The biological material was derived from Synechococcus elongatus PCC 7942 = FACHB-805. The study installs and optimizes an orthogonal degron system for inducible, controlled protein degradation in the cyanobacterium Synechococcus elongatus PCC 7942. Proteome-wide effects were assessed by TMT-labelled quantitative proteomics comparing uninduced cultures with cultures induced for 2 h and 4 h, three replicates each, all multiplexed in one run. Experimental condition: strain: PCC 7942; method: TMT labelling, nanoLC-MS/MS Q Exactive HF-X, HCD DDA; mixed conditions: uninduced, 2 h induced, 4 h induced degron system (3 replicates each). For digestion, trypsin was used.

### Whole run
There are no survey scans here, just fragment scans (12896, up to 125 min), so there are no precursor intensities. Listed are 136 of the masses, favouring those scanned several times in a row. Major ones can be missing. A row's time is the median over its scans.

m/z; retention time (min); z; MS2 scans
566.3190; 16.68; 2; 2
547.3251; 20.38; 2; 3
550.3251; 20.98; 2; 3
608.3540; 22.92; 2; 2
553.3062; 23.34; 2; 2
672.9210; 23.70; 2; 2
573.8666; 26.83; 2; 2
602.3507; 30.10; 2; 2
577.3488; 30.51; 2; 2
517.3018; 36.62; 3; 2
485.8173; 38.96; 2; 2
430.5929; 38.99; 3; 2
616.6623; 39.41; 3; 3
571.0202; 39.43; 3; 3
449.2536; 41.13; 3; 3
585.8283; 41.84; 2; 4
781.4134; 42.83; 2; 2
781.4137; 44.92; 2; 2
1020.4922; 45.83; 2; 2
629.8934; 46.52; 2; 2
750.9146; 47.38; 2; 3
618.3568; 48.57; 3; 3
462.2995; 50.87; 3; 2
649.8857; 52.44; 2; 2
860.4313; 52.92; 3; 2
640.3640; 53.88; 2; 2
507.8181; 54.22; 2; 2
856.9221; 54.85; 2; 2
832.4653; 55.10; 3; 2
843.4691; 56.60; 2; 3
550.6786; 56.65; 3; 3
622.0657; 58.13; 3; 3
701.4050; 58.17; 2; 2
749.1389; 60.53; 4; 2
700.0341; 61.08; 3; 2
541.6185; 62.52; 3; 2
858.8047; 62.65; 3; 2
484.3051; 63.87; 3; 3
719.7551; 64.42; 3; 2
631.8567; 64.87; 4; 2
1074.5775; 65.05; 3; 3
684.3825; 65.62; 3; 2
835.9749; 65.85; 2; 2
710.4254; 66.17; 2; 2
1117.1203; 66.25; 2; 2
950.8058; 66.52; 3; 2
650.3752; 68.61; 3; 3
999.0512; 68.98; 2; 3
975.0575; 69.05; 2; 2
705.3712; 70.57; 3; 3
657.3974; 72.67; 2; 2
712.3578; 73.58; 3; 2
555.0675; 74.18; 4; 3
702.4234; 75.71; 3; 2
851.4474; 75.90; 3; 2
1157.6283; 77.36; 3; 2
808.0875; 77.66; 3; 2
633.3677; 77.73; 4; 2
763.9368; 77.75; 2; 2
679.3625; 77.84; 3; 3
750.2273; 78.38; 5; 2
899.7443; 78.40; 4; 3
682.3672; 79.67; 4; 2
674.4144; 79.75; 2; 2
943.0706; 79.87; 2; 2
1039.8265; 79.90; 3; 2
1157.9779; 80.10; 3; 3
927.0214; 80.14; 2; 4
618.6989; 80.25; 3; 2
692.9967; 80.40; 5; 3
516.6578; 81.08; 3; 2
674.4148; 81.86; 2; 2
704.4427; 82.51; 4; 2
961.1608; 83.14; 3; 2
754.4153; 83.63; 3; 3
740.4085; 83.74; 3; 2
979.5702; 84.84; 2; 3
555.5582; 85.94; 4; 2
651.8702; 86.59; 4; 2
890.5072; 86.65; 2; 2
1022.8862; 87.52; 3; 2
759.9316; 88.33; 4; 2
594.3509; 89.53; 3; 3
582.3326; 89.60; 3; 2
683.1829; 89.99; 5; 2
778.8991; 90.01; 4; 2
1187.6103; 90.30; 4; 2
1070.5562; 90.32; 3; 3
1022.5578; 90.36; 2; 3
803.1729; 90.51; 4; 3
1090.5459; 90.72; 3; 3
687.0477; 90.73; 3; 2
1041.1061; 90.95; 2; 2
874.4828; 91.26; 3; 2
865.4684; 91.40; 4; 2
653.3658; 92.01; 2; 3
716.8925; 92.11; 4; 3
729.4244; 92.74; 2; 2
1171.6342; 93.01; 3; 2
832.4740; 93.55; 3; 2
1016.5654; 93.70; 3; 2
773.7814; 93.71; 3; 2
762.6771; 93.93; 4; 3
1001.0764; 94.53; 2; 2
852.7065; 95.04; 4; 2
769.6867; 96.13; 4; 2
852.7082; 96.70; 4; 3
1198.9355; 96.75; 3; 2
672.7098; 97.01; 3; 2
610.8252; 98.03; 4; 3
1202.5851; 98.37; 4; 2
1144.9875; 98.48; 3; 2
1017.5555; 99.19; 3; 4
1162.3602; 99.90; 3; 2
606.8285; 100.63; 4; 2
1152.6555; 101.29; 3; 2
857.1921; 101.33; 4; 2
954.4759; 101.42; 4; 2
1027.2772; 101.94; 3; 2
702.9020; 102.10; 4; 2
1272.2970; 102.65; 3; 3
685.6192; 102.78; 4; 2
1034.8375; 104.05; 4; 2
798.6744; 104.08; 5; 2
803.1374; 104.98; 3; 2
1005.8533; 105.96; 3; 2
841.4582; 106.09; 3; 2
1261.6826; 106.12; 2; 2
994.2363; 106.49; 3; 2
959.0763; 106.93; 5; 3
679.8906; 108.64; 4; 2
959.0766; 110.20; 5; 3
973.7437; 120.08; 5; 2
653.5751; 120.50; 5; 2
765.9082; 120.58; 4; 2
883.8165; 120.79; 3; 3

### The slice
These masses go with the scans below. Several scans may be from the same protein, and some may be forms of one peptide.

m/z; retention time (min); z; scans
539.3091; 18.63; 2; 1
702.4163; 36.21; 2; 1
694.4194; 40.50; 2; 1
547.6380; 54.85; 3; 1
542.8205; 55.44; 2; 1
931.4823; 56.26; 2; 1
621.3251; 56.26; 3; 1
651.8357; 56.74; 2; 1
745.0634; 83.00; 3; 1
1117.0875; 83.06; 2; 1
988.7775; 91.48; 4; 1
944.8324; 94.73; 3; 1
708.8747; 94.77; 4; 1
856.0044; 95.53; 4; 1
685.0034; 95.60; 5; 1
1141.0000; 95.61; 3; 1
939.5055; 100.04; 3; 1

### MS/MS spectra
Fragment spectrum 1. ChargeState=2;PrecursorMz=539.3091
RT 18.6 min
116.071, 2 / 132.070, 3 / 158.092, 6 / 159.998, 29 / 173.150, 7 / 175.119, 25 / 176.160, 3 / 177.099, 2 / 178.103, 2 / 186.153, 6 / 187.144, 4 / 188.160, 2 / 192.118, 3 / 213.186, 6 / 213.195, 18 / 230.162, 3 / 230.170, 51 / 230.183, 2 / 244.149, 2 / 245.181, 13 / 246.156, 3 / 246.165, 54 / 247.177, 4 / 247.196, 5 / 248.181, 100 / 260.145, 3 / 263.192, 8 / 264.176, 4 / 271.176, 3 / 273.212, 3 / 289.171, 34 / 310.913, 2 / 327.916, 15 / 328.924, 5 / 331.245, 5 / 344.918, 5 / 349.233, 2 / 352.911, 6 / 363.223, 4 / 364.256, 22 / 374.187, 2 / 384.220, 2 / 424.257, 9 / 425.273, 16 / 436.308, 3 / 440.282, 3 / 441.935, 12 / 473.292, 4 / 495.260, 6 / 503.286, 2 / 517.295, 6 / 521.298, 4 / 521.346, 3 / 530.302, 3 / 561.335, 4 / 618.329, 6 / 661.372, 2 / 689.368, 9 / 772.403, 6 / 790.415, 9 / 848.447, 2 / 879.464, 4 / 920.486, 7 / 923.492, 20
Marked peaks:
m/z 158.092: y1-NH3+
m/z 175.119: y1+
m/z 230.170: cleaved tag
m/z 271.176: y2-NH3+
m/z 530.302: parent-H2O++
m/z 561.335: y5+
m/z 618.329: b4+
m/z 661.372: a5+
m/z 689.368: b5+
m/z 772.403: b6-H2O+
m/z 790.415: b6+
Call: [TMT6plex]-GTETATIR
Conf.: high, 90%

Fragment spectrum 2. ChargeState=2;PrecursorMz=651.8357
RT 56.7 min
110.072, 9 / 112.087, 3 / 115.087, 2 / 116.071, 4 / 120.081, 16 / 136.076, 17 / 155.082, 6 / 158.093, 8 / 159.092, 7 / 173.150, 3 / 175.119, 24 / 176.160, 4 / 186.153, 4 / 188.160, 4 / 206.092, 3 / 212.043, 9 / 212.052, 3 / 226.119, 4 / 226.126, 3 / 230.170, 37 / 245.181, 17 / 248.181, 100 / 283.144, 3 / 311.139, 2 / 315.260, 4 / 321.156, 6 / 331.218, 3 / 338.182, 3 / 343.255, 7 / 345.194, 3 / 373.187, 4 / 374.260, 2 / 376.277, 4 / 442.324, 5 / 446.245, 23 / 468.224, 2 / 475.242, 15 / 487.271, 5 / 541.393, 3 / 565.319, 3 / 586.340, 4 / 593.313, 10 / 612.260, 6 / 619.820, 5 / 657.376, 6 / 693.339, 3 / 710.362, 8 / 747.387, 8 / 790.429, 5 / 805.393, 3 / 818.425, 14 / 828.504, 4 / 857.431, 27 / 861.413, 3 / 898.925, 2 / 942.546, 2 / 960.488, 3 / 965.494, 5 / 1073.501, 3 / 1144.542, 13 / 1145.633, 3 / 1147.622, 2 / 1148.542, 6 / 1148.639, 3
Marked peaks:
m/z 112.087: immonium R-NH3
m/z 120.081: immonium F
m/z 136.076: immonium Y
m/z 158.093: y1-NH3+
m/z 175.119: y1+
m/z 226.119: internal PGA
m/z 230.170: cleaved tag
m/z 321.156: y2-NH3+
m/z 331.218: b1+
m/z 338.182: y2+
m/z 373.187: internal FPGA
m/z 446.245: b2+
m/z 468.224: y3-NH3+
m/z 565.319: a3+
m/z 593.313: b3+
m/z 693.339: y6-NH3+
m/z 710.362: y6+
m/z 747.387: b5+
m/z 790.429: a6+
m/z 818.425: b6+
m/z 857.431: y7+
m/z 965.494: b7+
Call: [TMT6plex]-TDFPGAFYR
Conf.: very high, 99%
Likely interfering peptide: [TMT6plex]-LVVTADGGWR [z=2] - b2+ 442.324, y4+ 475.242, b3+ 541.393, b6+ 828.504, b8+ 942.546, y9+ 960.488

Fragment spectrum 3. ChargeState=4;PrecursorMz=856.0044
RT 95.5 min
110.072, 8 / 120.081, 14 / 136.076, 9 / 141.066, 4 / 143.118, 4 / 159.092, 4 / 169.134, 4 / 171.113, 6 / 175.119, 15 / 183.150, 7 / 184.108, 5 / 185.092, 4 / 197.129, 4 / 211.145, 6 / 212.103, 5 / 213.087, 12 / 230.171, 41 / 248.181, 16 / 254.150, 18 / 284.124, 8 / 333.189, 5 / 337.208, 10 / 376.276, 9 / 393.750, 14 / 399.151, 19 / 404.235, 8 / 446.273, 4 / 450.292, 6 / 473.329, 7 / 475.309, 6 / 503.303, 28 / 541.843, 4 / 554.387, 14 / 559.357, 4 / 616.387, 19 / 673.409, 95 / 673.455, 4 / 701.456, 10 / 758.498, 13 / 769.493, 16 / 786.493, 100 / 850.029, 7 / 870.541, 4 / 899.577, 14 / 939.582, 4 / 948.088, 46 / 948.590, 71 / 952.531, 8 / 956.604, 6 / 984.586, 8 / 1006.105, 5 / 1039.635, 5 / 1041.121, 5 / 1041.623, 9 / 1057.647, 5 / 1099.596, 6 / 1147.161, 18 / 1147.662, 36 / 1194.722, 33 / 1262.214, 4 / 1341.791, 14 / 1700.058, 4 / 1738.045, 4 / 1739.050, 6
Marked peaks:
m/z 120.081: immonium F
m/z 143.118: internal IG-CO
m/z 169.134: internal PV-CO
m/z 171.113: internal IG
m/z 175.119: y1+
m/z 183.150: internal PL-CO
m/z 185.092: internal PD-CO
m/z 197.129: internal PV
m/z 211.145: internal PL
m/z 213.087: internal PD
m/z 230.171: cleaved tag
m/z 284.124: internal APD
m/z 333.189: y3+
m/z 399.151: internal PDAD
m/z 404.235: b2+
m/z 446.273: y4+
m/z 475.309: a3+
m/z 503.303: b3+
m/z 554.387: internal PVK[TMT6plex]
m/z 559.357: y5+
m/z 616.387: b4+
m/z 673.409: b5+
m/z 701.456: internal PVK[TMT6plex]F
m/z 758.498: a6+
m/z 769.493: y7+
m/z 786.493: b6+
m/z 850.029: y13++
m/z 870.541: y8+
m/z 899.577: b7+
m/z 939.582: y15-NH3++
m/z 948.088: y15++
m/z 948.590: y15++ 13C
m/z 956.604: b8+
m/z 984.586: y9+
m/z 1039.635: b9-H2O+
m/z 1041.121: y17++
m/z 1041.623: y17++ 13C
m/z 1057.647: b9+
m/z 1147.161: y19++
m/z 1147.662: y19++ 13C
m/z 1194.722: y11+
m/z 1341.791: y12+
Call: [TMT6plex]-SSVIGLIGTAPDADPVK[TMT6plex]FPLNTPILIASR
Conf.: very high, 99%

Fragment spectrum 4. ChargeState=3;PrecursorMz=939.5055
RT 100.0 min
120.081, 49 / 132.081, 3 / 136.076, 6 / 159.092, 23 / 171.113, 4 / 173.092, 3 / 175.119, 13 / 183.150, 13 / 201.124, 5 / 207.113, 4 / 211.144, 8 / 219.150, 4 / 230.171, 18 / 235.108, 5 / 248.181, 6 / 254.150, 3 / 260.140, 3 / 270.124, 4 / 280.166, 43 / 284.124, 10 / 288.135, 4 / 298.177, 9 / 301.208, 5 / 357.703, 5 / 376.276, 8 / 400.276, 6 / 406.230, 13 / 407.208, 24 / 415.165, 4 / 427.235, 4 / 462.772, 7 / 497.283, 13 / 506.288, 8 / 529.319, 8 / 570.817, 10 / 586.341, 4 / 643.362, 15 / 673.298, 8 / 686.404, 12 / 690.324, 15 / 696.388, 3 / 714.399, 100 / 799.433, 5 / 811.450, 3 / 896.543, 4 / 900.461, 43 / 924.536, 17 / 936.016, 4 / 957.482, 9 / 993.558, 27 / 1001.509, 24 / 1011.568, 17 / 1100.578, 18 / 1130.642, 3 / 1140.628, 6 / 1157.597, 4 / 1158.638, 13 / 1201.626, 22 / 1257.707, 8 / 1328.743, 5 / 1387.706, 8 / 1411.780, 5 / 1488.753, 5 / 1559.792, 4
Marked peaks:
m/z 120.081: immonium F
m/z 159.092: immonium W
m/z 171.113: internal VA
m/z 173.092: internal AT
m/z 175.119: y1+
m/z 183.150: internal PI-CO
m/z 201.124: internal IS
m/z 207.113: internal SF-CO
m/z 211.144: internal PI
m/z 230.171: cleaved tag
m/z 235.108: internal SF
m/z 280.166: internal PIS-H2O
m/z 284.124: internal PAD
m/z 288.135: y5-H2O++
m/z 298.177: internal PIS
m/z 301.208: b1+
m/z 400.276: b2+
m/z 407.208: y3+
m/z 415.165: internal PADM
m/z 529.319: b3+
m/z 586.341: b4+
m/z 643.362: b5+
m/z 673.298: y6-NH3+
m/z 686.404: a6+
m/z 690.324: y6+
m/z 696.388: b6-H2O+
m/z 714.399: b6+
m/z 811.450: b7+
m/z 896.543: a8+
m/z 900.461: y8+
m/z 924.536: b8+
m/z 993.558: b9-H2O+
m/z 1001.509: y9+
m/z 1011.568: b9+
m/z 1100.578: y10+
m/z 1130.642: a10+
m/z 1140.628: b10-H2O+
m/z 1158.638: b10+
m/z 1201.626: y11+
m/z 1257.707: b11+
m/z 1328.743: b12+
m/z 1387.706: y12+
m/z 1411.780: b13-H2O+
m/z 1488.753: y13+
m/z 1559.792: y14+
Call: [TMT6plex]-AVEGGAPISFVATWTVTPLPADMTR
Conf.: very high, 99%

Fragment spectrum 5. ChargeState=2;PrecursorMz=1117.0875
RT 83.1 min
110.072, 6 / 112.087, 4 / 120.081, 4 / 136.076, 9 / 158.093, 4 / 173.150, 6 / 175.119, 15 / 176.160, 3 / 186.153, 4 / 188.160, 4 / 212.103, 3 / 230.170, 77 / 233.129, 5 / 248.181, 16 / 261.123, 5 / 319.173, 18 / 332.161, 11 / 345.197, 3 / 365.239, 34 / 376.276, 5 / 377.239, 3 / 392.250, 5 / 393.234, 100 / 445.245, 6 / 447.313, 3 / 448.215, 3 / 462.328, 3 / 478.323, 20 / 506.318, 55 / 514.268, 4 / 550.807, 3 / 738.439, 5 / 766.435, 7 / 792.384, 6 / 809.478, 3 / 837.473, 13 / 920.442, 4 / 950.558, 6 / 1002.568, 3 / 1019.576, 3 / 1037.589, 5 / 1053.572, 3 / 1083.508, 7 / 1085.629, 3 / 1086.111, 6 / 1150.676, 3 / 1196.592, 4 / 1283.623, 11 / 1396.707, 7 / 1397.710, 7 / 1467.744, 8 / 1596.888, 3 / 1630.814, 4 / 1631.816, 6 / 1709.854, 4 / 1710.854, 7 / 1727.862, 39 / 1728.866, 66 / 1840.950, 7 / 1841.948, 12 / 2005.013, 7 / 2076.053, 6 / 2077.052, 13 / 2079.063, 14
Marked peaks:
m/z 112.087: immonium R-NH3
m/z 136.076: immonium Y
m/z 158.093: y1-NH3+
m/z 175.119: y1+
m/z 230.170: cleaved tag
m/z 233.129: internal PY-CO
m/z 261.123: internal PY
m/z 319.173: y3+
m/z 332.161: internal PYA
m/z 365.239: a1+
m/z 393.234: b1+
m/z 445.245: internal LPYA
m/z 448.215: y4+
m/z 478.323: a2+
m/z 506.318: b2+
m/z 738.439: a4+
m/z 766.435: b4+
m/z 792.384: y8+
m/z 809.478: a5+
m/z 837.473: b5+
m/z 920.442: y9+
m/z 950.558: b6+
m/z 1019.576: b7-H2O+
m/z 1037.589: b7+
m/z 1083.508: y10+
m/z 1150.676: b8+
m/z 1196.592: y11+
m/z 1283.623: y12+
m/z 1396.707: y13+
m/z 1397.710: y13+ 13C
m/z 1467.744: y14+
m/z 1630.814: y15+
m/z 1631.816: y15+ 13C
m/z 1709.854: y16-H2O+
m/z 1710.854: y16-H2O+ 13C
m/z 1727.862: y16+
m/z 1728.866: y16+ 13C
m/z 1840.950: y17+
m/z 1841.948: y17+ 13C
Call: [TMT6plex]-YLPYALSLYQGSSIEGSR
Conf.: very high, 99%

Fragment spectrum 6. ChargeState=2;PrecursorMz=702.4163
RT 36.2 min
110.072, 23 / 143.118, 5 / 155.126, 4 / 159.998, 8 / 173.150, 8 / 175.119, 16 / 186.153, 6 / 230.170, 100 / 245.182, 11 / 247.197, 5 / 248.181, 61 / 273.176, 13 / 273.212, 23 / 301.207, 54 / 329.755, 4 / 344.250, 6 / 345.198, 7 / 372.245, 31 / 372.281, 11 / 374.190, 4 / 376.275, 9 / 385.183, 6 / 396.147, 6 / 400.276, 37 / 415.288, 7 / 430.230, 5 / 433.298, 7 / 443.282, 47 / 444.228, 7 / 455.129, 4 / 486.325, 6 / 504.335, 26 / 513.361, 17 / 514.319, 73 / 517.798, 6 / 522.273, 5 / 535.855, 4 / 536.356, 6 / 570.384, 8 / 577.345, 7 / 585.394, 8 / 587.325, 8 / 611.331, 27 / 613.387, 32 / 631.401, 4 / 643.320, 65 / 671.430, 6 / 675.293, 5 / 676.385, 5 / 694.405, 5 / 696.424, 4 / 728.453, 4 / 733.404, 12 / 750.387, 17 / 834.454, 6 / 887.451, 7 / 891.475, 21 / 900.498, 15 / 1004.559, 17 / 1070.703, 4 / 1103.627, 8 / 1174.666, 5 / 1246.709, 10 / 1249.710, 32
Marked peaks:
m/z 230.170: cleaved tag
m/z 273.212: a1+
m/z 301.207: b1+
m/z 372.281: a2+
m/z 376.275: y1+
m/z 400.276: b2+
m/z 415.288: y2-H2O+
m/z 433.298: y2+
m/z 486.325: y3-H2O+
m/z 504.335: y3+
m/z 513.361: b3+
m/z 570.384: b4+
m/z 671.430: b5+
m/z 676.385: y5+
m/z 728.453: b6+
m/z 733.404: y6+
m/z 834.454: y7+
m/z 891.475: y8+
m/z 900.498: b8+
m/z 1004.559: y9+
m/z 1103.627: y10+
Call: [TMT6plex]-AVLGTGGDAGK[TMT6plex]
Conf.: very high, 99%

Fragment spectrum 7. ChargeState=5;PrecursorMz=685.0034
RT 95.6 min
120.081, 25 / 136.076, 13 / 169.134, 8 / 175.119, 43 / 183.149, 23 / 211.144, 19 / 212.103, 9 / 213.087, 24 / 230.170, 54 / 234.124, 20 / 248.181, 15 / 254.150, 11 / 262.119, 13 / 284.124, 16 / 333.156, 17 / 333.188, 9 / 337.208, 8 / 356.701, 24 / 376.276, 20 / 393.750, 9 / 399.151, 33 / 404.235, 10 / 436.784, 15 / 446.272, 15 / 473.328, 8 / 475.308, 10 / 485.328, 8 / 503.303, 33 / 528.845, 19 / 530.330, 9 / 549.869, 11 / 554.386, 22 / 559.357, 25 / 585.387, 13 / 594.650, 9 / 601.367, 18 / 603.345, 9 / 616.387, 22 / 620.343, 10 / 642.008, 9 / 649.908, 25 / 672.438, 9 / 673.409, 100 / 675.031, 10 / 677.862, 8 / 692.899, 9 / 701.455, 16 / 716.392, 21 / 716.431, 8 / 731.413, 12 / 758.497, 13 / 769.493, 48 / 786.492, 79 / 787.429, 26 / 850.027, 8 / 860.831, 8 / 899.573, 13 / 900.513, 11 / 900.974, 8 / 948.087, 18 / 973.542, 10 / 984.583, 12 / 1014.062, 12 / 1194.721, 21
The same neutral mass as scan 3, in a different charge state and at about the same time. Shared peaks include that scan's y3+, y4+, y5+, y7+, y9+, y11+, y13++ and y15++.
Marked peaks:
m/z 120.081: immonium F
m/z 175.119: y1+
m/z 183.149: internal PL-CO
m/z 211.144: internal PL
m/z 213.087: internal PD
m/z 230.170: cleaved tag
m/z 284.124: internal APD
m/z 333.188: y3+
m/z 399.151: internal PDAD
m/z 404.235: b2+
m/z 446.272: y4+
m/z 475.308: a3+
m/z 503.303: b3+
m/z 554.386: internal PVK[TMT6plex]
m/z 559.357: y5+
m/z 616.387: b4+
m/z 672.438: y6+
m/z 673.409: b5+
m/z 701.455: internal PVK[TMT6plex]F
m/z 758.497: a6+
m/z 769.493: y7+
m/z 786.492: b6+
m/z 850.027: y13++
m/z 899.573: b7+
m/z 948.087: y15++
m/z 984.583: y9+
m/z 1194.721: y11+
Call: [TMT6plex]-SSVIGLIGTAPDADPVK[TMT6plex]FPLNTPILIASR
Conf.: very high, 99%

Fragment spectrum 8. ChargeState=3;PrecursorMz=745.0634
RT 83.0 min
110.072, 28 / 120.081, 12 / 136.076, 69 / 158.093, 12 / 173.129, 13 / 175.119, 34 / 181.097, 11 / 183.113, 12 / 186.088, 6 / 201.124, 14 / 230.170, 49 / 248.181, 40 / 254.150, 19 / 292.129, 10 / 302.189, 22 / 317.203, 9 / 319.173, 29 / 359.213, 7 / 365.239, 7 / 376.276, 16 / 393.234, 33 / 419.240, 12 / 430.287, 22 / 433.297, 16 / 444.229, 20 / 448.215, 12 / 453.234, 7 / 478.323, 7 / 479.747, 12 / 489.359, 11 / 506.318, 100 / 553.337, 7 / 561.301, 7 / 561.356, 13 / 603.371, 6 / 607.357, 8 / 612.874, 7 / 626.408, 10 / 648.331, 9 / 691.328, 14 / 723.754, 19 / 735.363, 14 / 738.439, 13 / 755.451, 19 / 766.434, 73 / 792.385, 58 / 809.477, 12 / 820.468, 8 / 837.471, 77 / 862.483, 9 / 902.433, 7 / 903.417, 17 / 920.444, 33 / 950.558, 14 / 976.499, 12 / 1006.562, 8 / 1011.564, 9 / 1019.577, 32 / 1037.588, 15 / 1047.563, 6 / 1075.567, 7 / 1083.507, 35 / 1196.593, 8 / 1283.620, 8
Same neutral mass as scan 5, in a different charge state and at about the same time. Shared peaks include scan 5's y1+, y3+, y4+, y8+, y9+, y10+, y11+ and y12+.
Marked peaks:
m/z 136.076: immonium Y
m/z 158.093: y1-NH3+
m/z 173.129: internal LS-CO
m/z 175.119: y1+
m/z 183.113: internal LS-H2O
m/z 186.088: internal QG
m/z 201.124: internal LS
m/z 230.170: cleaved tag
m/z 292.129: internal YQ
m/z 319.173: y3+
m/z 365.239: a1+
m/z 393.234: b1+
m/z 448.215: y4+
m/z 478.323: a2+
m/z 506.318: b2+
m/z 561.301: y5+
m/z 603.371: b3+
m/z 648.331: y6+
m/z 735.363: y7+
m/z 738.439: a4+
m/z 766.434: b4+
m/z 792.385: y8+
m/z 809.477: a5+
m/z 837.471: b5+
m/z 902.433: y9-H2O+
m/z 903.417: y9-NH3+
m/z 920.444: y9+
m/z 950.558: b6+
m/z 1019.577: b7-H2O+
m/z 1037.588: b7+
m/z 1083.507: y10+
m/z 1196.593: y11+
m/z 1283.620: y12+
Call: [TMT6plex]-YLPYALSLYQGSSIEGSR
Conf.: very high, 99%
Likely interfering peptide: [TMT6plex]-M[Oxidation]QDAITAVINASDVQGK[TMT6plex] [z=3] - y1+ 376.276, y2+ 433.297, y3+ 561.356, b4+ 691.328, y6+ 862.483, b7+ 976.499, y8+ 1047.563, b8+ 1075.567

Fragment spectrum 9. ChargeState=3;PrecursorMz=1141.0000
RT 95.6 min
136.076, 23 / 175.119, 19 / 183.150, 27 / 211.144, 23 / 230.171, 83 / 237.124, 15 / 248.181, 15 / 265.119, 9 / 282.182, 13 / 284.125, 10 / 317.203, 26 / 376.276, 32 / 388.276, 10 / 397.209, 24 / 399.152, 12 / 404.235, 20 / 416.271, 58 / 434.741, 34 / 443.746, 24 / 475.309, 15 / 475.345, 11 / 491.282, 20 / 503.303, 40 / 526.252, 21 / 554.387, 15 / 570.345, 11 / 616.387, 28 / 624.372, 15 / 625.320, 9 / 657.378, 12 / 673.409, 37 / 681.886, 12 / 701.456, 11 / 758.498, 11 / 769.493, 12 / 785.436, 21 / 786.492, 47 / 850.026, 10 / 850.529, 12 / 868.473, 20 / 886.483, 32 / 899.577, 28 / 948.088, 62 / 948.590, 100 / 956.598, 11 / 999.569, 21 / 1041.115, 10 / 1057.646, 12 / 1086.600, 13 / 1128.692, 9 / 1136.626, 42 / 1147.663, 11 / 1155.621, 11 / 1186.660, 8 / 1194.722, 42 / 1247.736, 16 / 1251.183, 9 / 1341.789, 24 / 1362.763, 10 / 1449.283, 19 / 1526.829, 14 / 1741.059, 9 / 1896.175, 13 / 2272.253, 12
Same neutral mass as scan 7, in a different charge state and at about the same time. Shared peaks include scan 7's b5+, b6+, b7+, y1+, y7+, y11+, y13++ and y15++.
Marked peaks:
m/z 175.119: y1+
m/z 230.171: cleaved tag
m/z 284.125: internal APD
m/z 317.203: b1+
m/z 399.152: internal PDAD
m/z 404.235: b2+
m/z 475.309: a3+
m/z 503.303: b3+
m/z 554.387: internal PVK[TMT6plex]
m/z 616.387: b4+
m/z 673.409: b5+
m/z 701.456: internal PVK[TMT6plex]F
m/z 758.498: a6+
m/z 769.493: y7+
m/z 786.492: b6+
m/z 850.026: y13++
m/z 850.529: y13++ 13C
m/z 899.577: b7+
m/z 948.088: y15++
m/z 948.590: y15++ 13C
m/z 956.598: b8+
m/z 1041.115: y17++
m/z 1057.646: b9+
m/z 1128.692: b10+
m/z 1194.722: y11+
m/z 1341.789: y12+
m/z 1526.829: b14+
Call: [TMT6plex]-SSVIGLIGTAPDADPVK[TMT6plex]FPLNTPILIASR
Conf.: very high, 99%
Likely interfering peptide: [TMT6plex]-SVPGSQTISSVTYEPLADEVPEGATILLDDGRVEMTVVK[TMT6plex] [z=4] - y1+ 376.276, b2+ 416.271, y2+ 475.345, b4+ 570.345, b5+ 657.378, b6+ 785.436, b7+ 886.483, b8+ 999.569, b9+ 1086.600, y9+ 1247.736, y10+ 1362.763, y19+ 2272.253

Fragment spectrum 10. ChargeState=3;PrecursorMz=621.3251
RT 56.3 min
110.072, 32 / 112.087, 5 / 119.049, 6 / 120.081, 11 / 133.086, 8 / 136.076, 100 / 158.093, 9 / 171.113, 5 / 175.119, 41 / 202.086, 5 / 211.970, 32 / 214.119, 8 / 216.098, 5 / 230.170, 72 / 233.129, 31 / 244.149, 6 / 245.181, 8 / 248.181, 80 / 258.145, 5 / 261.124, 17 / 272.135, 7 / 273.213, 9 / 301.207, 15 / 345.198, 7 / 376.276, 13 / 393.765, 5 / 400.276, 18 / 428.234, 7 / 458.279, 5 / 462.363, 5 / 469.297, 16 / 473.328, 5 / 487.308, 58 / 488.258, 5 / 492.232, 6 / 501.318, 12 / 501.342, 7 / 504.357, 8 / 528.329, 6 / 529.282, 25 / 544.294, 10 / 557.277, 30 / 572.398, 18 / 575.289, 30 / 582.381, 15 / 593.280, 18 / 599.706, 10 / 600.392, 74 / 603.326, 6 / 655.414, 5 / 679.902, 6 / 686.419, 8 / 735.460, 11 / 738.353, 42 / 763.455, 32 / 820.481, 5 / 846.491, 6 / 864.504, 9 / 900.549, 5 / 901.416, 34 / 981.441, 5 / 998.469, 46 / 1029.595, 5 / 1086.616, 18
Marked peaks:
m/z 112.087: immonium R-NH3
m/z 136.076: immonium Y
m/z 158.093: y1-NH3+
m/z 175.119: y1+
m/z 216.098: internal SQ
m/z 230.170: cleaved tag
m/z 233.129: internal PY-CO
m/z 261.124: internal PY
m/z 272.135: y2-NH3+
m/z 273.213: a1+
m/z 301.207: b1+
m/z 400.276: b2+
m/z 469.297: b3-H2O+
m/z 487.308: b3+
m/z 488.258: y4+
m/z 557.277: y5-H2O+
m/z 572.398: a4+
m/z 575.289: y5+
m/z 582.381: b4-H2O+
m/z 600.392: b4+
m/z 735.460: a5+
m/z 738.353: y6+
m/z 763.455: b5+
m/z 846.491: b6-H2O+
m/z 864.504: b6+
m/z 901.416: y7+
m/z 981.441: y8-NH3+
m/z 998.469: y8+
Call: [TMT6plex]-AVSLYTPYYSQANR
Conf.: very high, 99%

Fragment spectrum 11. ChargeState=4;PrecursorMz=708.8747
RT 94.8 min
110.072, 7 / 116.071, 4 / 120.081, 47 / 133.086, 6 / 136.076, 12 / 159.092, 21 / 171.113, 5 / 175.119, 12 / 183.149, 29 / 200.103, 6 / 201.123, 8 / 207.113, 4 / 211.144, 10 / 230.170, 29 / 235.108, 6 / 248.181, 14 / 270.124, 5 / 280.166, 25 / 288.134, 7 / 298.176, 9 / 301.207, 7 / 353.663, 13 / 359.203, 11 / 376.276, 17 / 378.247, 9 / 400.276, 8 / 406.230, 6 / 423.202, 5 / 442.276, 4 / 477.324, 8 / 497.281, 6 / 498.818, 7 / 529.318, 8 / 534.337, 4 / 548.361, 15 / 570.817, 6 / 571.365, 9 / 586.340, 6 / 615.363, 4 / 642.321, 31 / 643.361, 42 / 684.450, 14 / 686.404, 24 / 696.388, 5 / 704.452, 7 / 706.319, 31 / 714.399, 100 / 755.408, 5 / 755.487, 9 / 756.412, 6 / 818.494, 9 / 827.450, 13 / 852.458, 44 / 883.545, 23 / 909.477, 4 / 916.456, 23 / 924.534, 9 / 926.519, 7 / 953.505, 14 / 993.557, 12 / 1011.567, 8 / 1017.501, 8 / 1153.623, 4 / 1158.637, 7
Compared with scan 4, the neutral mass is about 15.98 Da heavier. Shared peaks include that scan's b3+, b4+, b5+, b6+, b8+, b9+, b10+ and y1+. Shifted by that mass: that scan's y8+ to 916.456, y9+ to 1017.501.
Marked peaks:
m/z 120.081: immonium F
m/z 159.092: immonium W
m/z 171.113: internal VA
m/z 175.119: y1+
m/z 183.149: internal PI-CO
m/z 201.123: internal IS
m/z 207.113: internal SF-CO
m/z 211.144: internal PI
m/z 230.170: cleaved tag
m/z 235.108: internal SF
m/z 270.124: internal TW-H2O
m/z 280.166: internal PIS-H2O
m/z 288.134: internal TW
m/z 298.176: internal PIS
m/z 301.207: b1+
m/z 353.663: y6++
m/z 359.203: y3-CH4SO+
m/z 400.276: b2+
m/z 423.202: y3+
m/z 529.318: b3+
m/z 586.340: b4+
m/z 615.363: a5+
m/z 642.321: y6-CH4SO+
m/z 643.361: b5+
m/z 686.404: a6+
m/z 696.388: b6-H2O+
m/z 706.319: y6+
m/z 714.399: b6+
m/z 755.408: y7-CH4SO+
m/z 852.458: y8-CH4SO+
m/z 916.456: y8+
m/z 924.534: b8+
m/z 953.505: y9-CH4SO+
m/z 993.557: b9-H2O+
m/z 1011.567: b9+
m/z 1017.501: y9+
m/z 1153.623: y11-CH4SO+
m/z 1158.637: b10+
Call: [TMT6plex]-AVEGGAPISFVATWTVTPLPADM[Oxidation]TR
Conf.: very high, 99%
Likely interfering peptide: [TMT6plex]-EVLIAQIAGAINGVATK[TMT6plex] [z=3] - y1+ 376.276, y2+ 477.324, y3+ 548.361, b3+ 571.365, b4+ 684.450, y5+ 704.452, b5+ 755.487, y6+ 818.494, b6+ 883.545

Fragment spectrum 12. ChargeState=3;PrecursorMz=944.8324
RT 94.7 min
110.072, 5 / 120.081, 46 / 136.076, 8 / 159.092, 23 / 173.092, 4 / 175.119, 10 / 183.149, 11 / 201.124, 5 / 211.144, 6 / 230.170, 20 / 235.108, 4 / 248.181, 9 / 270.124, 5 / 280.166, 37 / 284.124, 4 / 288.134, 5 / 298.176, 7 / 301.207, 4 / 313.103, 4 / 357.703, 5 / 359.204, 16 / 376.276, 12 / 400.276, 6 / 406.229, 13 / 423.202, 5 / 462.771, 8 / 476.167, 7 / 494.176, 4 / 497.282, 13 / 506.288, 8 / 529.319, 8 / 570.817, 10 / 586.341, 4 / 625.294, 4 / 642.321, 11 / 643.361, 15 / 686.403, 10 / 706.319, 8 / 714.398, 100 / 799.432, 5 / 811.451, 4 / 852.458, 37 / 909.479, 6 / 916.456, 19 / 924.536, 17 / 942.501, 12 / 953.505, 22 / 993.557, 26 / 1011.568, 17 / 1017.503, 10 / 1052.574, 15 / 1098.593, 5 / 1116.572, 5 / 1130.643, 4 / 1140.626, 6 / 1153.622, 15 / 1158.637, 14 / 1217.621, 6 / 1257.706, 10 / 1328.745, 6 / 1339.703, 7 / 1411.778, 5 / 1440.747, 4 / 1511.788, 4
Same neutral mass as scan 11, at another charge and at about the same time. The peaks in common include scan 11's b8+, b9+, b10+, y1+, y3+, y6+, y8+ and y9+.
Marked peaks:
m/z 120.081: immonium F
m/z 159.092: immonium W
m/z 173.092: internal AT
m/z 175.119: y1+
m/z 183.149: internal PI-CO
m/z 201.124: internal IS
m/z 211.144: internal PI
m/z 230.170: cleaved tag
m/z 235.108: internal SF
m/z 270.124: internal TW-H2O
m/z 280.166: internal PIS-H2O
m/z 284.124: internal PAD
m/z 288.134: internal TW
m/z 298.176: internal PIS
m/z 301.207: b1+
m/z 359.204: y3-CH4SO+
m/z 400.276: b2+
m/z 423.202: y3+
m/z 529.319: b3+
m/z 586.341: b4+
m/z 642.321: y6-CH4SO+
m/z 643.361: b5+
m/z 686.403: a6+
m/z 706.319: y6+
m/z 714.398: b6+
m/z 811.451: b7+
m/z 852.458: y8-CH4SO+
m/z 916.456: y8+
m/z 924.536: b8+
m/z 953.505: y9-CH4SO+
m/z 993.557: b9-H2O+
m/z 1011.568: b9+
m/z 1017.503: y9+
m/z 1052.574: y10-CH4SO+
m/z 1116.572: y10+
m/z 1130.643: a10+
m/z 1140.626: b10-H2O+
m/z 1153.622: y11-CH4SO+
m/z 1158.637: b10+
m/z 1217.621: y11+
m/z 1257.706: b11+
m/z 1328.745: b12+
m/z 1339.703: y12-CH4SO+
m/z 1411.778: b13-H2O+
m/z 1440.747: y13-CH4SO+
m/z 1511.788: y14-CH4SO+
Call: [TMT6plex]-AVEGGAPISFVATWTVTPLPADM[Oxidation]TR
Conf.: very high, 99%

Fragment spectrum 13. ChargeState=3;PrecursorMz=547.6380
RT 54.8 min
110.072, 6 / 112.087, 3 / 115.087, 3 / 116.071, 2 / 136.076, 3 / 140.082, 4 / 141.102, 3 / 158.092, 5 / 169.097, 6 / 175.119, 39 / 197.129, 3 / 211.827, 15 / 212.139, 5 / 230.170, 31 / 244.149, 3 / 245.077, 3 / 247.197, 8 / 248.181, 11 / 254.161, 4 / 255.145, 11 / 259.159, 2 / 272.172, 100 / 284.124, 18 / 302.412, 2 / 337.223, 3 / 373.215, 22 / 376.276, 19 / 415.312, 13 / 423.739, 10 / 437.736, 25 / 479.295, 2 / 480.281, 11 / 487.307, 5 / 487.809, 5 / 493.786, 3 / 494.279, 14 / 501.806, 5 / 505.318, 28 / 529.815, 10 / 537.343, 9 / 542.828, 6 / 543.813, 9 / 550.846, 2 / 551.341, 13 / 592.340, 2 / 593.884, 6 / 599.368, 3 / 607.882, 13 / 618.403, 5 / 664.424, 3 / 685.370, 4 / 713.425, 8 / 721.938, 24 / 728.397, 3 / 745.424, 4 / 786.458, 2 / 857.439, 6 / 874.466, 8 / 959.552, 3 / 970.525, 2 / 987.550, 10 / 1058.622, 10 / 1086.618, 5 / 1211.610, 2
Marked peaks:
m/z 112.087: immonium R-NH3
m/z 141.102: internal PA-CO
m/z 158.092: y1-NH3+
m/z 169.097: internal PA
m/z 175.119: y1+
m/z 197.129: internal VP
m/z 230.170: cleaved tag
m/z 245.077: internal DE
m/z 254.161: y2-H2O+
m/z 255.145: y2-NH3+
m/z 259.159: b2++
m/z 272.172: y2+
m/z 284.124: internal PAD
m/z 373.215: b4++
m/z 437.736: b5++
m/z 494.279: b6++
m/z 543.813: b7++
m/z 592.340: b8++
m/z 685.370: b10++
m/z 728.397: b4-NH3+
m/z 745.424: b4+
m/z 857.439: b5-NH3+
m/z 874.466: b5+
m/z 959.552: a6+
m/z 970.525: b6-NH3+
m/z 987.550: b6+
m/z 1058.622: a7+
m/z 1086.618: b7+
Call: [TMT6plex]-MRIDELVPADPR
Conf.: very high, 99%

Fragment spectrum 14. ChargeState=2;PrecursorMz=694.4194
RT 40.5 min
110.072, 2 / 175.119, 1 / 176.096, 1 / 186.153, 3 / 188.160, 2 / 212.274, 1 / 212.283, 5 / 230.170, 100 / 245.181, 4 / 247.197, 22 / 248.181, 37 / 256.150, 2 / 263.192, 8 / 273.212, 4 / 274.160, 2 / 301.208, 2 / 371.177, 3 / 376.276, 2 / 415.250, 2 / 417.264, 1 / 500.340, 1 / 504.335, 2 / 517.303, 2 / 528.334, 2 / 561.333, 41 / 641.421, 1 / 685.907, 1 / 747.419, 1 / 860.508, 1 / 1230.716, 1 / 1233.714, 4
Marked peaks:
m/z 230.170: cleaved tag
m/z 273.212: a1+
m/z 301.208: b1+
m/z 376.276: y1+
m/z 415.250: b2+
m/z 500.340: a3+
m/z 504.335: y2+
m/z 528.334: b3+
m/z 641.421: b4+
m/z 685.907: parent-NH3++
m/z 747.419: y4+
m/z 860.508: y5+
Call: [TMT6plex]-ANLLNEQK[TMT6plex]
Conf.: high, 90%

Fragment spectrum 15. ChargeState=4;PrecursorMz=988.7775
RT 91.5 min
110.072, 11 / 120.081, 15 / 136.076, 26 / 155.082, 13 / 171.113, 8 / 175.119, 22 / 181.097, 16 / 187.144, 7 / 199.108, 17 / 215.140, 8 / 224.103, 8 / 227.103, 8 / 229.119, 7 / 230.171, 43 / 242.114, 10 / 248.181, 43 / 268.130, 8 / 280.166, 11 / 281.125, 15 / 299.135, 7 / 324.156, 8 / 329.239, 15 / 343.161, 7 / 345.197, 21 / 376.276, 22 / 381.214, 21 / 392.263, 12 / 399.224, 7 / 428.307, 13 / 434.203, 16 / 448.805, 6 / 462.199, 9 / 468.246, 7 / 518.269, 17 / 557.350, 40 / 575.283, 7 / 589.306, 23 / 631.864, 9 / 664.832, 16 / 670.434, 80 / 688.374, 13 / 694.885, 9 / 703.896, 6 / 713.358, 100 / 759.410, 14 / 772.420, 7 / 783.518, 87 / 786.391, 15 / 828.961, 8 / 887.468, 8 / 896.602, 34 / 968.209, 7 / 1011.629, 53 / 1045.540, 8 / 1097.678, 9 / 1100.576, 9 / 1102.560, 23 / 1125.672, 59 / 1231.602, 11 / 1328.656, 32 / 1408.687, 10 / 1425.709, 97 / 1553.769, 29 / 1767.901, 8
Marked peaks:
m/z 136.076: immonium Y
m/z 155.082: internal PG
m/z 171.113: internal IG
m/z 175.119: y1+
m/z 181.097: internal PT-H2O
m/z 187.144: internal IT-CO
m/z 199.108: internal PT
m/z 215.140: internal IT
m/z 224.103: internal PGS-H2O
m/z 227.103: internal PE
m/z 229.119: internal VE
m/z 230.171: cleaved tag
m/z 242.114: internal PGS
m/z 299.135: internal PGSG
m/z 324.156: internal PPE
m/z 329.239: b1+
m/z 343.161: internal IDN
m/z 399.224: internal ITSP
m/z 428.307: b2+
m/z 462.199: internal PGSGY
m/z 518.269: y5+
m/z 557.350: b3+
m/z 575.283: internal PGSGYI
m/z 589.306: y6+
m/z 664.832: y14++
m/z 670.434: b4+
m/z 688.374: y7+
m/z 713.358: y15++
m/z 759.410: y8+
m/z 783.518: b5+
m/z 887.468: y9+
m/z 896.602: b6+
m/z 1011.629: b7+
m/z 1045.540: y11+
m/z 1097.678: a8+
m/z 1102.560: y12+
m/z 1125.672: b8+
m/z 1231.602: y13+
m/z 1328.656: y14+
m/z 1408.687: y15-NH3+
m/z 1425.709: y15+
m/z 1553.769: y17+
m/z 1767.901: y19+
Call: [TMT6plex]-VVEIIIDNPGSGYITSPTVTIGAPPEGGTQAVAGTANR
Conf.: very high, 99%

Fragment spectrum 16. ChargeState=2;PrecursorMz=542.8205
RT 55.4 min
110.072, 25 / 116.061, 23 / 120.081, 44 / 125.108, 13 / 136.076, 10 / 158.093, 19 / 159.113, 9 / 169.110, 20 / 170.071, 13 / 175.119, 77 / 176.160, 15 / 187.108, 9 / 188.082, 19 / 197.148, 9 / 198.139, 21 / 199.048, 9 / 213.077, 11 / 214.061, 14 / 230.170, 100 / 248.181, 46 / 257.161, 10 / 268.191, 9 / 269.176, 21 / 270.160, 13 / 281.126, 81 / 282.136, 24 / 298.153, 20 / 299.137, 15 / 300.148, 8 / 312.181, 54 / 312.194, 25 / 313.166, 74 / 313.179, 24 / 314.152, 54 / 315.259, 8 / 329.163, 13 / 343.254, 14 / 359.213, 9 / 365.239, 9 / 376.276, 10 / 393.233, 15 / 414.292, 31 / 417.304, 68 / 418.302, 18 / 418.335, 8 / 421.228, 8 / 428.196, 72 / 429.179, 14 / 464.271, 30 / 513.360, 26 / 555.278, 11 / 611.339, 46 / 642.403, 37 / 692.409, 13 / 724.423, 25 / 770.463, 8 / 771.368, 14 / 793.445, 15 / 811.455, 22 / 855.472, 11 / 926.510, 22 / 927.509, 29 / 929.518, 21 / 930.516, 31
Marked peaks:
m/z 120.081: immonium F
m/z 136.076: immonium Y
m/z 158.093: y1-NH3+
m/z 175.119: y1+
m/z 230.170: cleaved tag
m/z 257.161: y2-NH3+
m/z 365.239: a1+
m/z 393.233: b1+
m/z 464.271: b2+
m/z 611.339: b3+
m/z 692.409: y6+
m/z 724.423: b4+
m/z 793.445: b5-H2O+
m/z 811.455: b5+
Call: [TMT6plex]-YAFLSVR
Conf.: very high, 99%

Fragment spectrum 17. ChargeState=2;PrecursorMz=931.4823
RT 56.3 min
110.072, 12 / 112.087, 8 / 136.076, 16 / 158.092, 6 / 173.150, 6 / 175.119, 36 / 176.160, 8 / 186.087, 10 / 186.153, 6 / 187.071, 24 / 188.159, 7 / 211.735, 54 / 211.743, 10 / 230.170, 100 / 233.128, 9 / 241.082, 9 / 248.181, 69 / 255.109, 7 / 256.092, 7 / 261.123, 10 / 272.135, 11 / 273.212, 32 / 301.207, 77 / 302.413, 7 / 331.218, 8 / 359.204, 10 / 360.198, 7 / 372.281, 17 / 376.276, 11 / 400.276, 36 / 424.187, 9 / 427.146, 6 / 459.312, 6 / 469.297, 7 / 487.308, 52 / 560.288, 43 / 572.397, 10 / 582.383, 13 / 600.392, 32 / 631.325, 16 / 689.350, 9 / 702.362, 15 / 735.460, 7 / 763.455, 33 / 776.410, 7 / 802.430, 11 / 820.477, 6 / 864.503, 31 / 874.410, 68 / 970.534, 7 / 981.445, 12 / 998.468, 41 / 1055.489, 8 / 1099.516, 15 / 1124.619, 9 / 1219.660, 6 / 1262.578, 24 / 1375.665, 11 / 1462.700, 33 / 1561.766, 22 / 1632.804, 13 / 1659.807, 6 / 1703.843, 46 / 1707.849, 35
Same neutral mass as scan 10, in a different charge state and at about the same time. Shared peaks include that scan's b1+, b2+, b3+, b4+, b5+, b6+, y1+ and y8+.
Marked peaks:
m/z 112.087: immonium R-NH3
m/z 136.076: immonium Y
m/z 158.092: y1-NH3+
m/z 175.119: y1+
m/z 186.087: internal AN
m/z 230.170: cleaved tag
m/z 233.128: internal PY-CO
m/z 261.123: internal PY
m/z 272.135: y2-NH3+
m/z 273.212: a1+
m/z 301.207: b1+
m/z 360.198: y3+
m/z 372.281: a2+
m/z 400.276: b2+
m/z 424.187: internal PYY
m/z 459.312: a3+
m/z 469.297: b3-H2O+
m/z 487.308: b3+
m/z 572.397: a4+
m/z 582.383: b4-H2O+
m/z 600.392: b4+
m/z 735.460: a5+
m/z 763.455: b5+
m/z 864.503: b6+
m/z 981.445: y8-NH3+
m/z 998.468: y8+
m/z 1099.516: y9+
m/z 1124.619: b8+
m/z 1262.578: y10+
m/z 1375.665: y11+
m/z 1462.700: y12+
m/z 1561.766: y13+
Call: [TMT6plex]-AVSLYTPYYSQANR
Conf.: very high, 99%

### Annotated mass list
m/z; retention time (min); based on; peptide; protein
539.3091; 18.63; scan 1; [TMT6plex]-GTETATIR; RNA-binding S4 (Q31S56)
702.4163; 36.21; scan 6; [TMT6plex]-AVLGTGGDAGK[TMT6plex]; Phage tail sheath protein (Q31Q90)
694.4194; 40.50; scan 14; [TMT6plex]-ANLLNEQK[TMT6plex]; Phage tail sheath protein (Q31Q90)
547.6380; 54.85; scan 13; [TMT6plex]-MRIDELVPADPR; Uncharacterized protein (Q31PX7)
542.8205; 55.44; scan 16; [TMT6plex]-YAFLSVR; Phage tail sheath protein (Q31Q90)
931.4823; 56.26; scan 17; [TMT6plex]-AVSLYTPYYSQANR; Uncharacterized protein (Q31PX7)
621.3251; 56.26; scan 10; [TMT6plex]-AVSLYTPYYSQANR; Uncharacterized protein (Q31PX7)
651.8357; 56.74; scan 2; [TMT6plex]-TDFPGAFYR; Uncharacterized protein (Q31PX7)
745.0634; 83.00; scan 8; [TMT6plex]-YLPYALSLYQGSSIEGSR; Uncharacterized protein (Q31PX7)
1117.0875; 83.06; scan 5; [TMT6plex]-YLPYALSLYQGSSIEGSR; Uncharacterized protein (Q31PX7)
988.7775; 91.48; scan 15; [TMT6plex]-VVEIIIDNPGSGYITSPTVTIGAPPEGGTQAVAGTANR; Phage tail sheath protein (Q31Q90)
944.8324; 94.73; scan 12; [TMT6plex]-AVEGGAPISFVATWTVTPLPADM[Oxidation]TR; Uncharacterized protein (Q31PX7)
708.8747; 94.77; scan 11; [TMT6plex]-AVEGGAPISFVATWTVTPLPADM[Oxidation]TR; Uncharacterized protein (Q31PX7)
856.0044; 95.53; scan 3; [TMT6plex]-SSVIGLIGTAPDADPVK[TMT6plex]FPLNTPILIASR; Phage tail sheath protein (Q31Q90)
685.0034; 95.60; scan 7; [TMT6plex]-SSVIGLIGTAPDADPVK[TMT6plex]FPLNTPILIASR; Phage tail sheath protein (Q31Q90)
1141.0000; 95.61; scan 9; [TMT6plex]-SSVIGLIGTAPDADPVK[TMT6plex]FPLNTPILIASR; Phage tail sheath protein (Q31Q90)
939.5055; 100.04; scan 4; [TMT6plex]-AVEGGAPISFVATWTVTPLPADMTR; Uncharacterized protein (Q31PX7)

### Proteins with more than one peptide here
- Scans 2, 4, 5, 8, 10, 11, 12, 13 and 17: 5 peptides of Uncharacterized protein (Synpcc7942_0862, Q31PX7). These scans cover residues 1-26, 29-71 and 110-118 of its 125 residues.
- Scans 3, 6, 7, 9, 14, 15 and 16: 5 peptides of Phage tail sheath protein (Synpcc7942_0747, Q31Q90). These scans cover residues 26-54, 175-223, 332-339 and 363-369 of its 474 residues.